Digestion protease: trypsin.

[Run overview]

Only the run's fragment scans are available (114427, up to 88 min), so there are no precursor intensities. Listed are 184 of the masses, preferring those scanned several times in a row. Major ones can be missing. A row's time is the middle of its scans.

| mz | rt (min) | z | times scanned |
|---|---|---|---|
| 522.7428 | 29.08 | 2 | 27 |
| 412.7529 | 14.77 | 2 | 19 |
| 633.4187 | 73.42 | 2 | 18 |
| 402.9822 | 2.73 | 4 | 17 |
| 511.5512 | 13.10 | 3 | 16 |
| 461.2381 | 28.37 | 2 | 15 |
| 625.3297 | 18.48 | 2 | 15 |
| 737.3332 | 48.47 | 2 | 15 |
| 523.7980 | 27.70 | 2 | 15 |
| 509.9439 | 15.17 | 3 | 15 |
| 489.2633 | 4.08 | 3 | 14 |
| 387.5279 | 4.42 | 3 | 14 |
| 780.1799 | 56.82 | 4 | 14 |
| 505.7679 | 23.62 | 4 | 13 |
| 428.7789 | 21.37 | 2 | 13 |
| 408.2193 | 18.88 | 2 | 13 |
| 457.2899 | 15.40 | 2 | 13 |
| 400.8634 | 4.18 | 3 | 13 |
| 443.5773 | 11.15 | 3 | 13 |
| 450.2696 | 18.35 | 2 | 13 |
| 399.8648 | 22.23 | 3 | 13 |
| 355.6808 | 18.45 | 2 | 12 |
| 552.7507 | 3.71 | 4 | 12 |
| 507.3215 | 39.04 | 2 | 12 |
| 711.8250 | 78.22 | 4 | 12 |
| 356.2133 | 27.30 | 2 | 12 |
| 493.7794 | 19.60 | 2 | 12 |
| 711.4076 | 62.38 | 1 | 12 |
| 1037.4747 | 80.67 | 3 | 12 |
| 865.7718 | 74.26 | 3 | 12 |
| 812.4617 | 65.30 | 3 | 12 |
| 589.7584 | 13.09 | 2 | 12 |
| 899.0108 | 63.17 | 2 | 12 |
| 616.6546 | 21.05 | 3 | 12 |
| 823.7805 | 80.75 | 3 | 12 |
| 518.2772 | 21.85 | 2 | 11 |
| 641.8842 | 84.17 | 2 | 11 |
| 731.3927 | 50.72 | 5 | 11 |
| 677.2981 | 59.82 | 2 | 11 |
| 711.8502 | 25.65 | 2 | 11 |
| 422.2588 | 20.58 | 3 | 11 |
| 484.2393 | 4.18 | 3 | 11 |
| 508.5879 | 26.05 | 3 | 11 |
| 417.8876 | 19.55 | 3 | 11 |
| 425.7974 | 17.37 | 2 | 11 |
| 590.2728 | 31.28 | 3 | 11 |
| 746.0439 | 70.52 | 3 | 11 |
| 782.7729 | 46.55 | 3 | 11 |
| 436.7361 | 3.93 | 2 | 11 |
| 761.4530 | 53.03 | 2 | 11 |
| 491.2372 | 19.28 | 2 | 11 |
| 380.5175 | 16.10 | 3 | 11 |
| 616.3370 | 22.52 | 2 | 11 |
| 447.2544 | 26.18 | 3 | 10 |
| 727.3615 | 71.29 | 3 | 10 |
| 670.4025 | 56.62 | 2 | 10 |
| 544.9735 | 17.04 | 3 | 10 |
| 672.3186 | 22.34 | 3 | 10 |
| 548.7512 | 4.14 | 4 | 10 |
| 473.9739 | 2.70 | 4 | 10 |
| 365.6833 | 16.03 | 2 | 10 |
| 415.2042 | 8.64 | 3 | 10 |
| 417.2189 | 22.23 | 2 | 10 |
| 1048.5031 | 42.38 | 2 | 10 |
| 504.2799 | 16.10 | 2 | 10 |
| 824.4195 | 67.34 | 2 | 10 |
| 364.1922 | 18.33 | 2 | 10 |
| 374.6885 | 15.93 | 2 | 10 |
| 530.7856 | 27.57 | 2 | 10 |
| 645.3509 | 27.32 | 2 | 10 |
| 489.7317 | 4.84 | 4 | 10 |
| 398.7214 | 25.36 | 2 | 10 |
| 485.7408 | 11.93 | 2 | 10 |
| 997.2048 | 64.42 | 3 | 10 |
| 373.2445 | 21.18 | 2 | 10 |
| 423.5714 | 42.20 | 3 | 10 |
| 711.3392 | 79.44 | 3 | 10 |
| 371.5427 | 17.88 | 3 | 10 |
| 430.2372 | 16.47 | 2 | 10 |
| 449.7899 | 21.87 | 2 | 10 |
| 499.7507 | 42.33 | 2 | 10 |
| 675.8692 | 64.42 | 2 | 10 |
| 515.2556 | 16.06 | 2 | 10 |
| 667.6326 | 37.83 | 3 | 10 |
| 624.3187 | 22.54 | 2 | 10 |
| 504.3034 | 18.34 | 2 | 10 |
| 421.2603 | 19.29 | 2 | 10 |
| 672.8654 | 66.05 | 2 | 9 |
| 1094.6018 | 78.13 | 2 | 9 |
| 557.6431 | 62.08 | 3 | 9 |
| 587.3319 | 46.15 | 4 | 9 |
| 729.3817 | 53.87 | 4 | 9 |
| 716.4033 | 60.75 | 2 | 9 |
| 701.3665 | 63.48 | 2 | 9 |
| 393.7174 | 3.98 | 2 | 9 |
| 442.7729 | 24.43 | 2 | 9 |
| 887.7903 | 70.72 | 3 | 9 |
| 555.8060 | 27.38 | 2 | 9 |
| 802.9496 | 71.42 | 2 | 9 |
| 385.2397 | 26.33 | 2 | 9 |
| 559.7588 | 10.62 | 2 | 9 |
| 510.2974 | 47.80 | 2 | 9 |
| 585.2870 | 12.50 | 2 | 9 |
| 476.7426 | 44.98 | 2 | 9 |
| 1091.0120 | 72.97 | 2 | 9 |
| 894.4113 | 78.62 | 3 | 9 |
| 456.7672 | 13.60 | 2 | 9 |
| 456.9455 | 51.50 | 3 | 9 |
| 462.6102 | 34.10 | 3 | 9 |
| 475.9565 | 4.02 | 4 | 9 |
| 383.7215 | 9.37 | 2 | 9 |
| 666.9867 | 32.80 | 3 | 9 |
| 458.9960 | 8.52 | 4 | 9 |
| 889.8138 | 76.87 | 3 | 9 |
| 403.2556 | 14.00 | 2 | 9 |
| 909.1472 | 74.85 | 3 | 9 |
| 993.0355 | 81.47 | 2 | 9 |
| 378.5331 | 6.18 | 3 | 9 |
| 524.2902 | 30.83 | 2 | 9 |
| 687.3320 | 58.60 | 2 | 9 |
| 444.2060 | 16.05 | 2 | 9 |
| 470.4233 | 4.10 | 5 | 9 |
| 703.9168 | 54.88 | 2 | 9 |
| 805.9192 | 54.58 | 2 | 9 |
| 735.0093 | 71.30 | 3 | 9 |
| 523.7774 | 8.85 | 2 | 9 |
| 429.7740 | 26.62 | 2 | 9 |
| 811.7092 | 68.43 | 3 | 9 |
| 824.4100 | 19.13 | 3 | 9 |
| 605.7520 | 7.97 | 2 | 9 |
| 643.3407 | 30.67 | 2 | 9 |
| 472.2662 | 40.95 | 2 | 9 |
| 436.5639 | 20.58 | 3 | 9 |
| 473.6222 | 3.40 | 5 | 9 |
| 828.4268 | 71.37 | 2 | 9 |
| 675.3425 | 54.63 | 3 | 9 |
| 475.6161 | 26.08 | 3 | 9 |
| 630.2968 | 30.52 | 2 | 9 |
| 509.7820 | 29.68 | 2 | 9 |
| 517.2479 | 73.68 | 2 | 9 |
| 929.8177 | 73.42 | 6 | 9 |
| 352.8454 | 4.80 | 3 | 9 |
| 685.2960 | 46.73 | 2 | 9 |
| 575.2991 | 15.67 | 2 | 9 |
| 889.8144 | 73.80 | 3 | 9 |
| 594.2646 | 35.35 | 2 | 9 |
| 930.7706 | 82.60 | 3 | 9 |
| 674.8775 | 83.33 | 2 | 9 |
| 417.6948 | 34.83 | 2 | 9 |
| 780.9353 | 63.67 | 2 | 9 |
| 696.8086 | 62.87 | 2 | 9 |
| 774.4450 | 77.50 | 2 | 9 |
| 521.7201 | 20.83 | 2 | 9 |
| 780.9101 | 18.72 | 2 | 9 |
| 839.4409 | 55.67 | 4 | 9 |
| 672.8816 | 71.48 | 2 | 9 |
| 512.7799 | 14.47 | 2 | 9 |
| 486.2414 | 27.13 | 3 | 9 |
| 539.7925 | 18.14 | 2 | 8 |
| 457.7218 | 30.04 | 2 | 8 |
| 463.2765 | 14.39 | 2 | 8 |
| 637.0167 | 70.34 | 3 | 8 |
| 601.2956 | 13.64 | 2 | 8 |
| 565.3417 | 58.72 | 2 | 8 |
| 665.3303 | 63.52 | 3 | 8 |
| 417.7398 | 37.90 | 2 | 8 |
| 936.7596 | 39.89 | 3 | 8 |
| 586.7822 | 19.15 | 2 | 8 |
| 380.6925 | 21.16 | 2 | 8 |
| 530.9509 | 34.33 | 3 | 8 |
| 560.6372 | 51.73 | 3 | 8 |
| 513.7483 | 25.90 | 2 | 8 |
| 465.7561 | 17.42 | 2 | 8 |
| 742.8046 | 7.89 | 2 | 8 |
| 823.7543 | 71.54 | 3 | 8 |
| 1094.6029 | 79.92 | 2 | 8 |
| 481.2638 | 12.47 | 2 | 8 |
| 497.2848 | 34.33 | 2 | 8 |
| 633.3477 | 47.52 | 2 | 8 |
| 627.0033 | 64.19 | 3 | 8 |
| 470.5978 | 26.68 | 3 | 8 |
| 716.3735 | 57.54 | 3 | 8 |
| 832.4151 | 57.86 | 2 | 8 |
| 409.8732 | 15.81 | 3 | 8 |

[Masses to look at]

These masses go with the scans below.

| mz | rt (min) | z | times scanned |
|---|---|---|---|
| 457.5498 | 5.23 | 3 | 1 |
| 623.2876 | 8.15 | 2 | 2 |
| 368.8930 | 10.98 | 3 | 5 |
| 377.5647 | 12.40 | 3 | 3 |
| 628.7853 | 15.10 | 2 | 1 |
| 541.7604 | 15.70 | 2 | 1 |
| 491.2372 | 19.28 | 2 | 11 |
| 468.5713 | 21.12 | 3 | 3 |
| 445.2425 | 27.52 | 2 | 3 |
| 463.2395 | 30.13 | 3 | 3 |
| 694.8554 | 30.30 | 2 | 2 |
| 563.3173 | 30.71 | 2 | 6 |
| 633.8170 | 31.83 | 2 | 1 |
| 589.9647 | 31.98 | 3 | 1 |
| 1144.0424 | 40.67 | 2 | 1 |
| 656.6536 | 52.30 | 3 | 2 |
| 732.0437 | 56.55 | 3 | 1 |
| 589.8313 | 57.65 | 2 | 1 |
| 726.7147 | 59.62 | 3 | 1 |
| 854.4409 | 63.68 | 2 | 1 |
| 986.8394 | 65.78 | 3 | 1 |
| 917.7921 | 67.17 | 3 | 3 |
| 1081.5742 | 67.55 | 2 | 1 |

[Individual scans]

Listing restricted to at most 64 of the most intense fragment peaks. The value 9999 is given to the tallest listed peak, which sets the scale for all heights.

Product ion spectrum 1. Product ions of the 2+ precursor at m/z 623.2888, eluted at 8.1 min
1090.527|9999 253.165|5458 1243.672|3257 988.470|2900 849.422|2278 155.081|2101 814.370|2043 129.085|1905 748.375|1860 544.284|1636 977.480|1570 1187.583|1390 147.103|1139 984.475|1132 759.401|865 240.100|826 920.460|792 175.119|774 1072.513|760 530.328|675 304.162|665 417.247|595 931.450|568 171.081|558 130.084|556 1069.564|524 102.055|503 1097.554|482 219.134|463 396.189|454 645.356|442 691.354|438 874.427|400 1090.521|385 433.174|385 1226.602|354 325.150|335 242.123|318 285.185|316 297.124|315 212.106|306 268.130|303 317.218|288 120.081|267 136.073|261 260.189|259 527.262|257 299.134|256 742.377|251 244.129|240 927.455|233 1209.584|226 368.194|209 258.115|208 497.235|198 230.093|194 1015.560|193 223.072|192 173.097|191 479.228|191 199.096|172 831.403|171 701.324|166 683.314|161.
Plausible peptides:
* EQGGDNDLIER 99%
Ion assignments: 988.470 y9 | 759.401 y6 | 240.100 b2-H2O | 175.119 y1 | 530.328 y4 | 304.162 y2 | 417.247 y3 | 931.450 y8 | 102.055 a1 | 645.356 y5 | 874.427 y7 | 742.377 y6-NH3

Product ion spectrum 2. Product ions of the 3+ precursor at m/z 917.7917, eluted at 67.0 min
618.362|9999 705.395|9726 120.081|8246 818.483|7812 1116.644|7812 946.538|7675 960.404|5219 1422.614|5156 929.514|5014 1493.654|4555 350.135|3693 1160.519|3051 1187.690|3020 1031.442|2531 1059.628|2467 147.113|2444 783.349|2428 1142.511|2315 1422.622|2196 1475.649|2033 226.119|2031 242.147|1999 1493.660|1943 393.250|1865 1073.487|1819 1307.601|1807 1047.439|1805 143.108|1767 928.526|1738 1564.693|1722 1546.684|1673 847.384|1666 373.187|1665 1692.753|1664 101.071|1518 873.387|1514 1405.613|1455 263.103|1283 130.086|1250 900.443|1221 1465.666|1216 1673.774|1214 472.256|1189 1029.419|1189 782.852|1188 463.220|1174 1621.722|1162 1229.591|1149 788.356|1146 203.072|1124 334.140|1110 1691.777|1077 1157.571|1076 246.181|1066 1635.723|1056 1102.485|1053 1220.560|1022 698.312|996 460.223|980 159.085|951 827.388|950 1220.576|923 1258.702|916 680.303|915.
Plausible peptides:
* SDFLGDTHSSIFDAAAGIQLSPQFVK 99%
Ion assignments: 618.362 y5 | 705.395 y6 | 120.081 imm(F) | 818.483 y7 | 1116.644 y10 | 946.538 y8 | 960.404 b9 | 1422.614 b13 | 929.514 y8-NH3 | 1493.654 b14 | 350.135 b3 | 1160.519 b11 | 1187.690 y11 | 1059.628 y9 | 147.113 y1 | 1142.511 b11-H2O | 1475.649 b14-H2O | 226.119 internal-PQ | 393.250 y3 | 1307.601 b12 | 1047.439 b10 | 928.526 y8-H2O | 1564.693 b15 | 1546.684 b15-H2O | 373.187 internal-PQF | 1692.753 b17 | 101.071 imm(Q) | 873.387 b8 | 263.103 internal-DF | 130.086 y1-NH3 | 1465.666 a14 | 472.256 internal-PQFV | 1029.419 b10-H2O | 782.852 b15²⁺ | 463.220 b4 | 334.140 internal-FDA | 246.181 y2 | 1635.723 b16 | 460.223 internal-SPQF | 1258.702 y12

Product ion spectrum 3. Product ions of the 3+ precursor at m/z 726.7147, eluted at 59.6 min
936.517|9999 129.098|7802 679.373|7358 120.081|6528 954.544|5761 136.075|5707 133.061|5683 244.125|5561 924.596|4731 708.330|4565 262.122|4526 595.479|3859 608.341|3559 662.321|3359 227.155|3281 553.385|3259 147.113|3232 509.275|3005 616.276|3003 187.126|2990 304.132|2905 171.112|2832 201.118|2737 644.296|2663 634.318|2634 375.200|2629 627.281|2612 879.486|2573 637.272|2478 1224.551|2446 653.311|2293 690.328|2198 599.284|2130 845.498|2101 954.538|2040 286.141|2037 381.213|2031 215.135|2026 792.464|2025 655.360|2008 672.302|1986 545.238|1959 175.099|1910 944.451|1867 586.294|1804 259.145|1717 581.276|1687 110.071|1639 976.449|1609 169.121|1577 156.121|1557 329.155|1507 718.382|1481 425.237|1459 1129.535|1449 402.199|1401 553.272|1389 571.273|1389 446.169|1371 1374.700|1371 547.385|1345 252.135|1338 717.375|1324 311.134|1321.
Plausible peptides:
* AGDW[Oxidation]VAISGAAGGLGSLAVQYAK 70%
Ion assignments: 936.517 y9 | 679.373 y6 | 136.075 imm(Y) | 608.341 y5 | 147.113 y1 | 509.275 y4 | 616.276 b6 | 879.486 y8 | 381.213 y3 | 792.464 y7 | 545.238 b5 | 944.451 b10 | 1129.535 b13 | 446.169 b4

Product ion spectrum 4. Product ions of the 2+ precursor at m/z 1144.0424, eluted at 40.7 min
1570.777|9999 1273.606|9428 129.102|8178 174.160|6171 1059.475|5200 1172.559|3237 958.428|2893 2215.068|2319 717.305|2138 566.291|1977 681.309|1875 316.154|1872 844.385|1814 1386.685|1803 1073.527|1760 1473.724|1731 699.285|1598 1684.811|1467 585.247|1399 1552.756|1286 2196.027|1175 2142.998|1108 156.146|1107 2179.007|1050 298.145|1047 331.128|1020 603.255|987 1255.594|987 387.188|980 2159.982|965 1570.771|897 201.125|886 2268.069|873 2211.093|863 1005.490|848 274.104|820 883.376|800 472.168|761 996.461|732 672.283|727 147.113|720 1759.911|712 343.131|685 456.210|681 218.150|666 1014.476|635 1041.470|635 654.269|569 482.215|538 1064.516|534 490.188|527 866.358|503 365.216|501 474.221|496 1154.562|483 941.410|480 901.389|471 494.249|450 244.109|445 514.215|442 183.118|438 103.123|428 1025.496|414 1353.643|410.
Plausible peptides:
* LSDASENPSITLTNYDSNFAK 99%
Ion assignments: 1570.777 y14 | 1273.606 y11 | 129.102 y1-H2O | 1059.475 y9 | 1172.559 y10 | 958.428 y8 | 717.305 b7 | 566.291 y5 | 316.154 b3 | 844.385 y7 | 1386.685 y12 | 1473.724 y13 | 1684.811 y15 | 585.247 b6-H2O | 1552.756 y14-H2O | 1255.594 y11-H2O | 387.188 b4 | 201.125 b2 | 274.104 internal-SDA | 883.376 b9-H2O | 996.461 b10-H2O | 147.113 y1 | 456.210 b5-H2O | 218.150 y2 | 1014.476 b10 | 1041.470 y9-H2O | 365.216 y3 | 474.221 b5 | 901.389 b9

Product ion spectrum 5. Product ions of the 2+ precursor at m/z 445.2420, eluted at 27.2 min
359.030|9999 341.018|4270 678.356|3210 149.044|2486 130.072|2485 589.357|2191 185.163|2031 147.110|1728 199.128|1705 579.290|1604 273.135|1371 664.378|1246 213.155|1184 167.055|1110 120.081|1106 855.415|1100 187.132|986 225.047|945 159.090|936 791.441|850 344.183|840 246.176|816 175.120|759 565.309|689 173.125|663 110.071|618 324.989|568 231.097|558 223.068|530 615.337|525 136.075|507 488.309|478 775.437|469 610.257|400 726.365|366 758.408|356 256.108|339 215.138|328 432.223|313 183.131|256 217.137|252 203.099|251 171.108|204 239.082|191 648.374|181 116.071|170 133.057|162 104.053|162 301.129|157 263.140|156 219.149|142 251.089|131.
Plausible peptides:
* NWTELVK 75%
Ion assignments: 589.357 y5 | 273.135 a2 | 159.090 imm(W) | 488.309 y4 | 775.437 y6 | 758.408 y6-NH3 | 301.129 b2

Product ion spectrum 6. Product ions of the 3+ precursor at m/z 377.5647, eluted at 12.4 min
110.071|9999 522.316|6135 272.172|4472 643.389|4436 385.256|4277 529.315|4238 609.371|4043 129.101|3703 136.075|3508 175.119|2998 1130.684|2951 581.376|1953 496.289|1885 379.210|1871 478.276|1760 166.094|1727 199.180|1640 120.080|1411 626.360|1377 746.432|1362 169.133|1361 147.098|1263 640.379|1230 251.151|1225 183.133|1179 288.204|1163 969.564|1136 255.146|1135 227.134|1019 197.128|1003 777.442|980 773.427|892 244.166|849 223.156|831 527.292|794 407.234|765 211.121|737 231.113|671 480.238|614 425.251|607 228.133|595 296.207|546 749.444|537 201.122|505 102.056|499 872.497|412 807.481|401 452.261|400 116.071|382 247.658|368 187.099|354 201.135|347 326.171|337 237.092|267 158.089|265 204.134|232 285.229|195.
Plausible peptides:
* [Delta:H(2)C(2)]-RIEALHLPR 75%
Ion assignments: 110.071 imm(H) | 522.316 y4 | 272.172 y2 | 385.256 y3 | 609.371 b5 | 175.119 y1 | 1130.684 p | 581.376 a5 | 496.289 b4 | 478.276 b4-H2O | 746.432 b6 | 251.151 internal-LH | 255.146 y2-NH3 | 223.156 internal-LH-CO | 425.251 b3 | 296.207 b2 | 102.056 imm(E)

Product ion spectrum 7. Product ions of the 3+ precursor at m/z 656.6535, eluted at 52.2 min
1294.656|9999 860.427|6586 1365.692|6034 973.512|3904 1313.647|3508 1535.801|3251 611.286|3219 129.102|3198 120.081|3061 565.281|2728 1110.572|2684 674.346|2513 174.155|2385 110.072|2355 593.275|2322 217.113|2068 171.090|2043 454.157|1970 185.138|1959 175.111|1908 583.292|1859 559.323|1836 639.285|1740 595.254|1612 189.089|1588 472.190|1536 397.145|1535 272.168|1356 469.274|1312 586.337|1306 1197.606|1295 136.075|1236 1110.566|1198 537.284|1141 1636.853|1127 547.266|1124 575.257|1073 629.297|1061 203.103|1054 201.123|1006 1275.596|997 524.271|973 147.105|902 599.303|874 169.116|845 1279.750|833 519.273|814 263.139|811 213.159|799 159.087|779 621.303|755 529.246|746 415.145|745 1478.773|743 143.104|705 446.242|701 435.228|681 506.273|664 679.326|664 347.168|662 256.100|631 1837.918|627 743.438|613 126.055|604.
Plausible peptides:
* ESDTGLAPSHLWDIVGDR 99%
Ion assignments: 1294.656 y11 | 860.427 y7 | 1365.692 y12 | 973.512 y8 | 1535.801 y14 | 674.346 y6 | 110.072 imm(H) | 559.323 y5 | 189.089 a2 | 1197.606 y10 | 1110.566 y9 | 1636.853 y15 | 599.303 y10²⁺ | 213.159 internal-IV | 415.145 b4-H2O | 1478.773 y13 | 446.242 y4 | 347.168 y3

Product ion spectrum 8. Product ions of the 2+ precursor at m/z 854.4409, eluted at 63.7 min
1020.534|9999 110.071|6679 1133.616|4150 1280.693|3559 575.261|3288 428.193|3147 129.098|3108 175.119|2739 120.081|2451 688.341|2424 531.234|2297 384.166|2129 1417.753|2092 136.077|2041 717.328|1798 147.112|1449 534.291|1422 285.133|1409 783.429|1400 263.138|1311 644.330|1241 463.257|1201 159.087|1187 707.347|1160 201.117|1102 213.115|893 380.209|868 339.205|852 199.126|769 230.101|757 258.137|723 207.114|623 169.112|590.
Plausible peptides:
* [Delta:H(2)C(2)]-TYHFLPEFLASTQK 80%
Ion assignments: 1020.534 y9 | 110.071 imm(H) | 1133.616 y10 | 1280.693 y11 | 575.261 b4 | 428.193 b3 | 120.081 imm(F) | 688.341 b5 | 1417.753 y12 | 136.077 imm(Y) | 147.112 y1 | 534.291 y5 | 285.133 internal-HF | 263.138 a2 | 463.257 y4

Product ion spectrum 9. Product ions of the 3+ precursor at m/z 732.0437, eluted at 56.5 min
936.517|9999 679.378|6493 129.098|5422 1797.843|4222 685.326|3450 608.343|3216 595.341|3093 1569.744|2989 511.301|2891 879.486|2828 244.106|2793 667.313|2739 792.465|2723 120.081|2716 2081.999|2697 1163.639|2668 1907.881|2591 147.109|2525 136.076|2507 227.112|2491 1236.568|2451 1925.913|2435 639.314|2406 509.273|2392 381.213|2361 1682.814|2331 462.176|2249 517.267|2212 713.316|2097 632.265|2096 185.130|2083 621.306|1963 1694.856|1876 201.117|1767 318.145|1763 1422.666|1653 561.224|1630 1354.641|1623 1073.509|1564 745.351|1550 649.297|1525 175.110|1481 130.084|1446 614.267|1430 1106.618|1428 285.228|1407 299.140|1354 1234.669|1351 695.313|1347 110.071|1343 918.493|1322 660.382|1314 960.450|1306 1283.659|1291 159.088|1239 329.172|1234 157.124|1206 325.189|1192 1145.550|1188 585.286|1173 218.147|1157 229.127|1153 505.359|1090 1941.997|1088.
Plausible peptides:
* AGDW[Dioxidation]VAISGAAGGLGSLAVQYAK 85%
Ion assignments: 936.517 y9 | 679.378 y6 | 608.343 y5 | 879.486 y8 | 792.465 y7 | 1163.639 y12 | 136.076 imm(Y) | 509.273 y4 | 381.213 y3 | 632.265 b6 | 561.224 b5 | 745.351 b7 | 614.267 b6-H2O | 1106.618 y11 | 1234.669 y13 | 918.493 y9-H2O | 960.450 b10 | 218.147 y2

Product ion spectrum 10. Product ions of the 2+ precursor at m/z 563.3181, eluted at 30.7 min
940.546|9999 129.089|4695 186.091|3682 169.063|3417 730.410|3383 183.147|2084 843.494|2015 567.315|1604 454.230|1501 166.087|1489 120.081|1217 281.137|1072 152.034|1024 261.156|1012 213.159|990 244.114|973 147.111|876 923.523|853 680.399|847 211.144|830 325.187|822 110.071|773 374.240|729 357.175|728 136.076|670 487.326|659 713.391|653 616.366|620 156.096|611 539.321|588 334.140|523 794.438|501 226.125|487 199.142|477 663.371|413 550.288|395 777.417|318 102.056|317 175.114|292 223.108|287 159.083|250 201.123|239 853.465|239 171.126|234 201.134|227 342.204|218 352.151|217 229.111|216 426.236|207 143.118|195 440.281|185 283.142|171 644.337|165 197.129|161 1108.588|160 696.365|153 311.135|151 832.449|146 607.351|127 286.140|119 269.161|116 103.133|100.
Plausible peptides:
* GQPLNELLNK 99%
Ion assignments: 940.546 y8 | 169.063 b2-NH3 | 730.410 y6 | 843.494 y7 | 567.315 internal-PLNEL | 454.230 internal-PLNE | 261.156 y2 | 147.111 y1 | 923.523 y8-NH3 | 680.399 internal-PLNELL | 211.144 internal-PL | 325.187 internal-PLN | 374.240 y3 | 357.175 internal-LNE | 487.326 y4 | 713.391 y6-NH3 | 616.366 y5 | 102.056 imm(E) | 283.142 b3

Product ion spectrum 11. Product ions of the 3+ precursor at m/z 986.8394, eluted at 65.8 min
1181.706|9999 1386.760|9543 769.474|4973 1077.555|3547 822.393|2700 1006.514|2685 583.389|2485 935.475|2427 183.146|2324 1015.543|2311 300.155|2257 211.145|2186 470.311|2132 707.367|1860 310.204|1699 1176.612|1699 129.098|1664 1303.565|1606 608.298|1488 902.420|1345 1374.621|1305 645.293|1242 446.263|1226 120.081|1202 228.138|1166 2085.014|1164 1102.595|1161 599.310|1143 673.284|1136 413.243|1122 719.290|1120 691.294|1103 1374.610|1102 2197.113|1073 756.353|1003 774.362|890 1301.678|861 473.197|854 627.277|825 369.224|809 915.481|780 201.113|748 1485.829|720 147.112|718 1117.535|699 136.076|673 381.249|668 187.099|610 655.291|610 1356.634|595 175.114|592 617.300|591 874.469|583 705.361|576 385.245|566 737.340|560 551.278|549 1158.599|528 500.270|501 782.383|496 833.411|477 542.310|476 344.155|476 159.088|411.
Plausible peptides:
* TGNAETTVQSGAEGAVVPLVAAIDVGTTSSR 99%
Ion assignments: 1386.760 y14 | 1077.555 y11 | 822.393 y8 | 1006.514 y10 | 935.475 y9 | 300.155 internal-AID | 707.367 y7 | 1176.612 y12 | 1303.565 b14 | 608.298 y6 | 902.420 b9 | 1374.610 b15 | 756.353 b8-H2O | 774.362 b8 | 473.197 b5 | 1485.829 y15 | 381.249 internal-PLVA | 551.278 y5 | 1158.599 y12-H2O | 344.155 b4

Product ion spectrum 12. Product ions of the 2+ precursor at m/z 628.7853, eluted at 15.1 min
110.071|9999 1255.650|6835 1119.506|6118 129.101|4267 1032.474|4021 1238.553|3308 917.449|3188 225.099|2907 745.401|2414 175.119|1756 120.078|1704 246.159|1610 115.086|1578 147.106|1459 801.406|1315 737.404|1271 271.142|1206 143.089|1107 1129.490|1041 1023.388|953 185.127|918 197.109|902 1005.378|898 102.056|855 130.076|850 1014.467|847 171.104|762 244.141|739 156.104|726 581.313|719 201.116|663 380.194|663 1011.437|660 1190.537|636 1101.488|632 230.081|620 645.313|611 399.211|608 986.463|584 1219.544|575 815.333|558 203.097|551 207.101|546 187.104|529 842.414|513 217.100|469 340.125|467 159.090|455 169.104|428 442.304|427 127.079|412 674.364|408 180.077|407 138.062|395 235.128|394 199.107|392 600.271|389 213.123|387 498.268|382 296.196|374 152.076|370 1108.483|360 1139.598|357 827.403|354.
Plausible peptides:
* HSN[Deamidated]GDAWLEAR 99%
Ion assignments: 110.071 imm(H) | 1119.506 y10 | 1032.474 y9 | 917.449 y8 | 225.099 b2 | 745.401 y6 | 175.119 y1 | 246.159 y2 | 102.056 imm(E) | 1014.467 y9-H2O | 1101.488 y10-H2O | 842.414 y7-H2O | 340.125 b3 | 159.090 imm(W) | 674.364 y5

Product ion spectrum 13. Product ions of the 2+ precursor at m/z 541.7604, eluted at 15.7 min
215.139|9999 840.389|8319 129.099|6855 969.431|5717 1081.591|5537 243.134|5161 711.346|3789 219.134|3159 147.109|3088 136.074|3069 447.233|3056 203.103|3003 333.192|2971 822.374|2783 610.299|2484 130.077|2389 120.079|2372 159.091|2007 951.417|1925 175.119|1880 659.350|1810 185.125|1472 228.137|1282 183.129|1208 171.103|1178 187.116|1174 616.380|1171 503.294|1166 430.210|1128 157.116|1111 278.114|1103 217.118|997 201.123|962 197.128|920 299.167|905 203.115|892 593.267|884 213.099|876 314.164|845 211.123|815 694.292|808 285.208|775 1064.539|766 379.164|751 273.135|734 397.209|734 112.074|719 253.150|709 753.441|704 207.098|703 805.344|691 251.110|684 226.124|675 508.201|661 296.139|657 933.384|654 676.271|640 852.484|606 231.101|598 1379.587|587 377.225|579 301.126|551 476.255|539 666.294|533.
Plausible peptides:
* LEETYNWK 99%
Ion assignments: 215.139 a2 | 840.389 y6 | 969.431 y7 | 243.134 b2 | 711.346 y5 | 136.074 imm(Y) | 447.233 y3 | 333.192 y2 | 822.374 y6-H2O | 610.299 y4 | 159.091 imm(W) | 951.417 y7-H2O | 430.210 y3-NH3 | 278.114 internal-YN | 593.267 y4-NH3 | 379.164 internal-TYN | 508.201 internal-ETYN

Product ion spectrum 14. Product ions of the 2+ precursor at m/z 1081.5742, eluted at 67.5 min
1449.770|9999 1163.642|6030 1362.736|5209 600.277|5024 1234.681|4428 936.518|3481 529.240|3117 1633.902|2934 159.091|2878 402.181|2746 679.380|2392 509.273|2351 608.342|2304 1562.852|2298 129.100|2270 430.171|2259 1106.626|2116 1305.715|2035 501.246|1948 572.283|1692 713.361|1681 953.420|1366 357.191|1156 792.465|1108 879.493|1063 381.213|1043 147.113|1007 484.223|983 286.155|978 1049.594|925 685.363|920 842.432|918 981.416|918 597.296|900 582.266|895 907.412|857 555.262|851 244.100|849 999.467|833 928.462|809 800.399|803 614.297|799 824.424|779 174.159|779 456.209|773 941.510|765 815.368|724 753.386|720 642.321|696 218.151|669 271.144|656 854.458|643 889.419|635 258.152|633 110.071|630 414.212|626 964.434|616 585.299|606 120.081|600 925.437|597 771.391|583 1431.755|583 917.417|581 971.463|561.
Compared with scan 9, the neutral mass is about 31.98 Da lighter. Recurring here: scan 9's y5, y6, y7, y8, y9, y11, y12 and y13. Moved by the same mass: that scan's b5 to 529.240, b6 to 600.277, b7 to 713.361, b10 to 928.462.
Plausible peptides:
* AGDWVAISGAAGGLGSLAVQYAK 90%
Ion assignments: 1449.770 y16 | 1163.642 y12 | 1362.736 y15 | 600.277 b6 | 1234.681 y13 | 936.518 y9 | 529.240 b5 | 1633.902 y18 | 159.091 imm(W) | 679.380 y6 | 509.273 y4 | 608.342 y5 | 1562.852 y17 | 430.171 b4 | 1106.626 y11 | 1305.715 y14 | 501.246 a5 | 572.283 a6 | 713.361 b7 | 357.191 internal-WVA | 792.465 y7 | 879.493 y8 | 381.213 y3 | 147.113 y1 | 286.155 internal-WV | 1049.594 y10 | 685.363 a7 | 582.266 b6-H2O | 928.462 b10 | 800.399 b8 | 218.151 y2 | 1431.755 y16-H2O

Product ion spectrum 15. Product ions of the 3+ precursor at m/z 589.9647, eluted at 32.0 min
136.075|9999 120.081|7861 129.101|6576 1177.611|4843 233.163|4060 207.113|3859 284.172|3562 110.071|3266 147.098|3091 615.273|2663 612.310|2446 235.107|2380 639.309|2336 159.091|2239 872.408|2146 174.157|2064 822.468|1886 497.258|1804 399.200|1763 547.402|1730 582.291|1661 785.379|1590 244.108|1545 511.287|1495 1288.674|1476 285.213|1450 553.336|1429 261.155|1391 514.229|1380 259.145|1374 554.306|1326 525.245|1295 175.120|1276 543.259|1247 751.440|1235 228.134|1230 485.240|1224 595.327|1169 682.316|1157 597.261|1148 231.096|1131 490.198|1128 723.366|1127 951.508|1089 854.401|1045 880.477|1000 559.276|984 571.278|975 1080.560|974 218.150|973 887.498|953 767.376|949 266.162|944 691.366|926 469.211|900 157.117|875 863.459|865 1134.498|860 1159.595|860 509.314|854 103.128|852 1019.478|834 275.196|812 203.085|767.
Plausible peptides:
* YALNEPEEALEAYKK 98%
Ion assignments: 136.075 imm(Y) | 1177.611 y10 | 207.113 a2 | 235.107 b2 | 822.468 y7 | 751.440 y6 | 951.508 y8 | 1080.560 y9 | 1159.595 y10-H2O | 509.314 y4
Further peaks fit a co-eluting peptide: IFTSDADFSGITDDHK, 3+, precursor 590.27. Ions: 284.172 y2 | 399.200 y3 | 514.229 y4 | 615.273 y5 | 785.379 y7 | 872.408 y8 | 1019.478 y9

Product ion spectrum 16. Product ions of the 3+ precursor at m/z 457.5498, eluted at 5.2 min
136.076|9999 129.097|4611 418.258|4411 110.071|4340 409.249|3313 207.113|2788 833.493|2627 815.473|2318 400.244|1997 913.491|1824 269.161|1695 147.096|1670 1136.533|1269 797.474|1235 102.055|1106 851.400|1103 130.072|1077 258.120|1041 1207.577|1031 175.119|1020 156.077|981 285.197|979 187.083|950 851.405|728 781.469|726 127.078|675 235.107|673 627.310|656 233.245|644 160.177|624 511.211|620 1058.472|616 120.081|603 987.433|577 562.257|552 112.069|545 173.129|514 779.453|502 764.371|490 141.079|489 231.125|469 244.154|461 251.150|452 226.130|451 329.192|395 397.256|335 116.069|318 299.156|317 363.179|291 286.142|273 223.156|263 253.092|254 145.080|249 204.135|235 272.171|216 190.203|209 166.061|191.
Plausible peptides:
* YAGEVSHDDKHI 95%
Ion assignments: 136.076 imm(Y) | 110.071 imm(H) | 207.113 a2 | 269.161 y2 | 1136.533 y10 | 102.055 imm(E) | 851.400 y7 | 1207.577 y11 | 235.107 b2 | 627.310 y5 | 764.371 y6 | 251.150 y2-H2O | 397.256 y3 | 286.142 internal-GEV

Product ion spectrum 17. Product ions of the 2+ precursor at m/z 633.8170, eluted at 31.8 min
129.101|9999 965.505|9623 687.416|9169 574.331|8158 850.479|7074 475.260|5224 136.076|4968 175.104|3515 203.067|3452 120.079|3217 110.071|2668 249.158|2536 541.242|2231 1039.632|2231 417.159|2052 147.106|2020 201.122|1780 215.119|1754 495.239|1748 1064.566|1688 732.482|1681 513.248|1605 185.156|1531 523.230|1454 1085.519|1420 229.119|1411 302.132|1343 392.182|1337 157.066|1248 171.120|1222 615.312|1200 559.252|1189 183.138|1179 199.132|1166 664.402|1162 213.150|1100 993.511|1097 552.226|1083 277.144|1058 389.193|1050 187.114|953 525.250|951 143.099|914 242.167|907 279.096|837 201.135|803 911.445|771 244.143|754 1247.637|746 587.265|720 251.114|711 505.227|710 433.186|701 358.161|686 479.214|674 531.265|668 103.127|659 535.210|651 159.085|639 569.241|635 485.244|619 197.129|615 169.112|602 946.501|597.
Plausible peptides:
* SDVDYLVSNVR 99%
Ion assignments: 965.505 y8 | 687.416 y6 | 574.331 y5 | 850.479 y7 | 475.260 y4 | 136.076 imm(Y) | 203.067 b2 | 417.159 b4 | 1064.566 y9 | 302.132 b3 | 392.182 internal-DYL | 279.096 internal-DY

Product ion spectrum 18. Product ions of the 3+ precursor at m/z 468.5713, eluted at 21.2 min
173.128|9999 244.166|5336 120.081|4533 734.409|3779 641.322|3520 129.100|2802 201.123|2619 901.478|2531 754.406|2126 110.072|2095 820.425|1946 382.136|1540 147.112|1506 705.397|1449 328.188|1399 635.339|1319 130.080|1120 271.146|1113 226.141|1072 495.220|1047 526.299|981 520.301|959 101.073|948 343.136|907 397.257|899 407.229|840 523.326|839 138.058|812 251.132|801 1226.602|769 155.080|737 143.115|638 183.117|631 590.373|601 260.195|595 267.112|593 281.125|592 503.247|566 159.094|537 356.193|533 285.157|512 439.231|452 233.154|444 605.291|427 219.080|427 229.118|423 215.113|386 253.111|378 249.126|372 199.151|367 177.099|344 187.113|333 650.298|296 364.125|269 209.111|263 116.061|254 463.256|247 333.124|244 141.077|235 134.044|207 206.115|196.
Plausible peptides:
* LGNAM[Oxidation]FIDEHLK 99%
Ion assignments: 120.081 imm(F) | 641.322 y5 | 901.478 y7 | 754.406 y6 | 110.072 imm(H) | 382.136 internal-DEH | 147.112 y1 | 495.220 internal-IDEH | 526.299 y4 | 397.257 y3 | 260.195 y2 | 356.193 b4 | 285.157 b3 | 439.231 b5-CH4SO | 650.298 b6 | 364.125 internal-DEH-H2O | 333.124 internal-NAM[Oxidation]

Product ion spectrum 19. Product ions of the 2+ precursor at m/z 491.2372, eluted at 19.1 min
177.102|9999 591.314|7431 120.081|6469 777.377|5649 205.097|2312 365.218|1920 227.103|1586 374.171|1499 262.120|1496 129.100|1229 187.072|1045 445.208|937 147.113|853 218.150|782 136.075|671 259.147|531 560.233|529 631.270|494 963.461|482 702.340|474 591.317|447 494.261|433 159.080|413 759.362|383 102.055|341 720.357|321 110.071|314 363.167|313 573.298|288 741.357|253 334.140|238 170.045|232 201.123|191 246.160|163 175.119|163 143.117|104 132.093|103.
Plausible peptides:
* GFGEPEFAK 99%
Ion assignments: 177.102 a2 | 591.314 y5 | 120.081 imm(F) | 777.377 y7 | 205.097 b2 | 365.218 y3 | 227.103 internal-EP | 374.171 internal-PEF | 262.120 b3 | 187.072 internal-GE | 445.208 internal-PEFA | 147.113 y1 | 218.150 y2 | 702.340 y6-H2O | 494.261 y4 | 759.362 y7-H2O | 102.055 imm(E) | 720.357 y6 | 573.298 y5-H2O | 334.140 internal-FGE | 201.123 y2-NH3

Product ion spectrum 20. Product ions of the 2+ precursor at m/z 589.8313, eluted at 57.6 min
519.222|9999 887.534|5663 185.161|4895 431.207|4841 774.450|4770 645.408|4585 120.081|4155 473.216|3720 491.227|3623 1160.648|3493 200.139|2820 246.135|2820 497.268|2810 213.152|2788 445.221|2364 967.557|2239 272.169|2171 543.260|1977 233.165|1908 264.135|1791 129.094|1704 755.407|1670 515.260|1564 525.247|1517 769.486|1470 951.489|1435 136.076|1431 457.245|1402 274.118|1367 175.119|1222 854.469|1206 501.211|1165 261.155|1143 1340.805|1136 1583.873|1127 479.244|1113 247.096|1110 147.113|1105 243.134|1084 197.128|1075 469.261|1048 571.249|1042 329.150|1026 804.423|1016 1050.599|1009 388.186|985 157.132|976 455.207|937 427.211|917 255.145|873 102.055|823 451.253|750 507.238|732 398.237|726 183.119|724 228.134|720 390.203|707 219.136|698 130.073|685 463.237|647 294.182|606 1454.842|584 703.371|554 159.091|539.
Plausible peptides:
* QYLEFLLPR 99%
Ion assignments: 887.534 y7 | 774.450 y6 | 645.408 y5 | 120.081 imm(F) | 272.169 y2 | 264.135 a2 | 136.076 imm(Y) | 274.118 b2-H2O | 175.119 y1 | 1050.599 y8 | 388.186 b3-NH3 | 255.145 y2-NH3 | 102.055 imm(E) | 390.203 internal-LEF

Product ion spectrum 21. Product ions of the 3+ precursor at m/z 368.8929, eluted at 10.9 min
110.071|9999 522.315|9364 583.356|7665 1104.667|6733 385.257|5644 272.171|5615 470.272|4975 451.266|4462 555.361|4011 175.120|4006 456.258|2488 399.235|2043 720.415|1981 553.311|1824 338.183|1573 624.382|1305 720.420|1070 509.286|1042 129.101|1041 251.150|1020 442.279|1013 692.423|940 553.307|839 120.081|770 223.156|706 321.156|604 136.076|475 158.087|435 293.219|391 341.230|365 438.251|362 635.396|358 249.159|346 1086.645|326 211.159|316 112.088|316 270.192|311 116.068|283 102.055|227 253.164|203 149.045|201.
Plausible peptides:
* RIEALHLPR 99%
Ion assignments: 110.071 imm(H) | 522.315 y4 | 583.356 b5 | 1104.667 p | 385.257 y3 | 272.171 y2 | 470.272 b4 | 555.361 a5 | 175.120 y1 | 399.235 b3 | 720.415 b6 | 251.150 internal-LH | 442.279 a4 | 692.423 a6 | 223.156 internal-LH-CO | 635.396 y5 | 112.088 imm(R-NH3) | 270.192 b2 | 102.055 imm(E) | 253.164 b2-NH3
Further peaks fit a co-eluting peptide: ALRDPVIYR, 3+, precursor 368.22. Ions: 338.183 y2 | 341.230 b3 | 451.266 y3 | 456.258 b4 | 553.311 b5

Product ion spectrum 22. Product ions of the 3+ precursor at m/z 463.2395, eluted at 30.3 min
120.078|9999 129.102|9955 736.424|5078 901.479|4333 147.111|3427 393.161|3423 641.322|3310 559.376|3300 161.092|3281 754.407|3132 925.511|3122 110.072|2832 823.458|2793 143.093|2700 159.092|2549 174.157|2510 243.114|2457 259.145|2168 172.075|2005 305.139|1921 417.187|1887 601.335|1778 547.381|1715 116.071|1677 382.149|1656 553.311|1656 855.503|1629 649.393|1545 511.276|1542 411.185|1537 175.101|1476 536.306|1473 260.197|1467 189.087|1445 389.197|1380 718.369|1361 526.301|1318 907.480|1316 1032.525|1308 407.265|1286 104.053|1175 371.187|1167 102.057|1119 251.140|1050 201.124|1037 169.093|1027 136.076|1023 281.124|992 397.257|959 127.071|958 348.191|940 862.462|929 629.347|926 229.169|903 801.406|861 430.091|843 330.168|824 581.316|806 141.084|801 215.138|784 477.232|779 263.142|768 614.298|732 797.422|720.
Relative to scan 18, this peptide measures about 16.00 Da lighter. Shared peaks include scan 18's y1, y2, y3, y4, y5, y6 and y7.
Plausible peptides:
* LGNAMFIDEHLK 99%
Ion assignments: 120.078 imm(F) | 129.102 y1-H2O | 901.479 y7 | 147.111 y1 | 641.322 y5 | 754.407 y6 | 110.072 imm(H) | 260.197 y2 | 526.301 y4 | 1032.525 y8 | 104.053 imm(M) | 397.257 y3

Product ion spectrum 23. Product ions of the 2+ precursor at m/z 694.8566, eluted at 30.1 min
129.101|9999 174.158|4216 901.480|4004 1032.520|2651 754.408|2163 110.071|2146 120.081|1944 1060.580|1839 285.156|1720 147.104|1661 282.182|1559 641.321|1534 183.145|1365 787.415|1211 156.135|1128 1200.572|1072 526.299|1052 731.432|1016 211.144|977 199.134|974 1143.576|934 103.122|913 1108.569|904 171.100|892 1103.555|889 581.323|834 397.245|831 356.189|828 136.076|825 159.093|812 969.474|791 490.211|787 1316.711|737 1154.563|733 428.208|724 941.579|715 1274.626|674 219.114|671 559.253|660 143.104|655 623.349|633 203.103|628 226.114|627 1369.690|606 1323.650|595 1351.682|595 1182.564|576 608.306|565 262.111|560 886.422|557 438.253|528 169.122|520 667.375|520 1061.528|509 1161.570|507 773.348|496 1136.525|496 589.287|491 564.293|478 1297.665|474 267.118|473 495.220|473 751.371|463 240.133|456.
Plausible peptides:
* LGNAMFIDEHLK at M+1 99%
Ion assignments: 129.101 y1-H2O | 901.480 y7 | 1032.520 y8 | 754.408 y6 | 110.071 imm(H) | 120.081 imm(F) | 285.156 b3 | 641.321 y5 | 1200.572 y10-NH3 | 526.299 y4 | 1103.555 y9 | 356.189 b4 | 1274.626 y11 | 495.220 internal-IDEH

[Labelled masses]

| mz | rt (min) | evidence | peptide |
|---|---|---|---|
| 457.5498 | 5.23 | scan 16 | YAGEVSHDDKHI |
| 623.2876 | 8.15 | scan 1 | EQGGDNDLIER |
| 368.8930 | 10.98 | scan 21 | RIEALHLPR |
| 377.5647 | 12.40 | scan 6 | [Delta:H(2)C(2)]-RIEALHLPR (uncertain) |
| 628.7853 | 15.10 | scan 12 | HSN[Deamidated]GDAWLEAR |
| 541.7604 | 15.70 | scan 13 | LEETYNWK |
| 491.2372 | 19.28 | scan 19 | GFGEPEFAK |
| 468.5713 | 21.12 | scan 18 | LGNAM[Oxidation]FIDEHLK |
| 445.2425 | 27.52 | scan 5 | NWTELVK (uncertain) |
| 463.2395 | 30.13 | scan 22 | LGNAMFIDEHLK |
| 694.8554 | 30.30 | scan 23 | LGNAMFIDEHLK at M+1 |
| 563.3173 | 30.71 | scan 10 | GQPLNELLNK |
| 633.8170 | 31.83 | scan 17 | SDVDYLVSNVR |
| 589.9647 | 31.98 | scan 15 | YALNEPEEALEAYKK |
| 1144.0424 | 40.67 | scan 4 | LSDASENPSITLTNYDSNFAK |
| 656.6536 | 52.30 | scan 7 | ESDTGLAPSHLWDIVGDR |
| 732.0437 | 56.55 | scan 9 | AGDW[Dioxidation]VAISGAAGGLGSLAVQYAK |
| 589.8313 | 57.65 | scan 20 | QYLEFLLPR |
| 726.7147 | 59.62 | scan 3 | AGDW[Oxidation]VAISGAAGGLGSLAVQYAK (uncertain) |
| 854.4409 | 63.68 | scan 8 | [Delta:H(2)C(2)]-TYHFLPEFLASTQK (uncertain) |
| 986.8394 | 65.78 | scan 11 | TGNAETTVQSGAEGAVVPLVAAIDVGTTSSR |
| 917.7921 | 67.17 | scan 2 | SDFLGDTHSSIFDAAAGIQLSPQFVK |
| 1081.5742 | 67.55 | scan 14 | AGDWVAISGAAGGLGSLAVQYAK |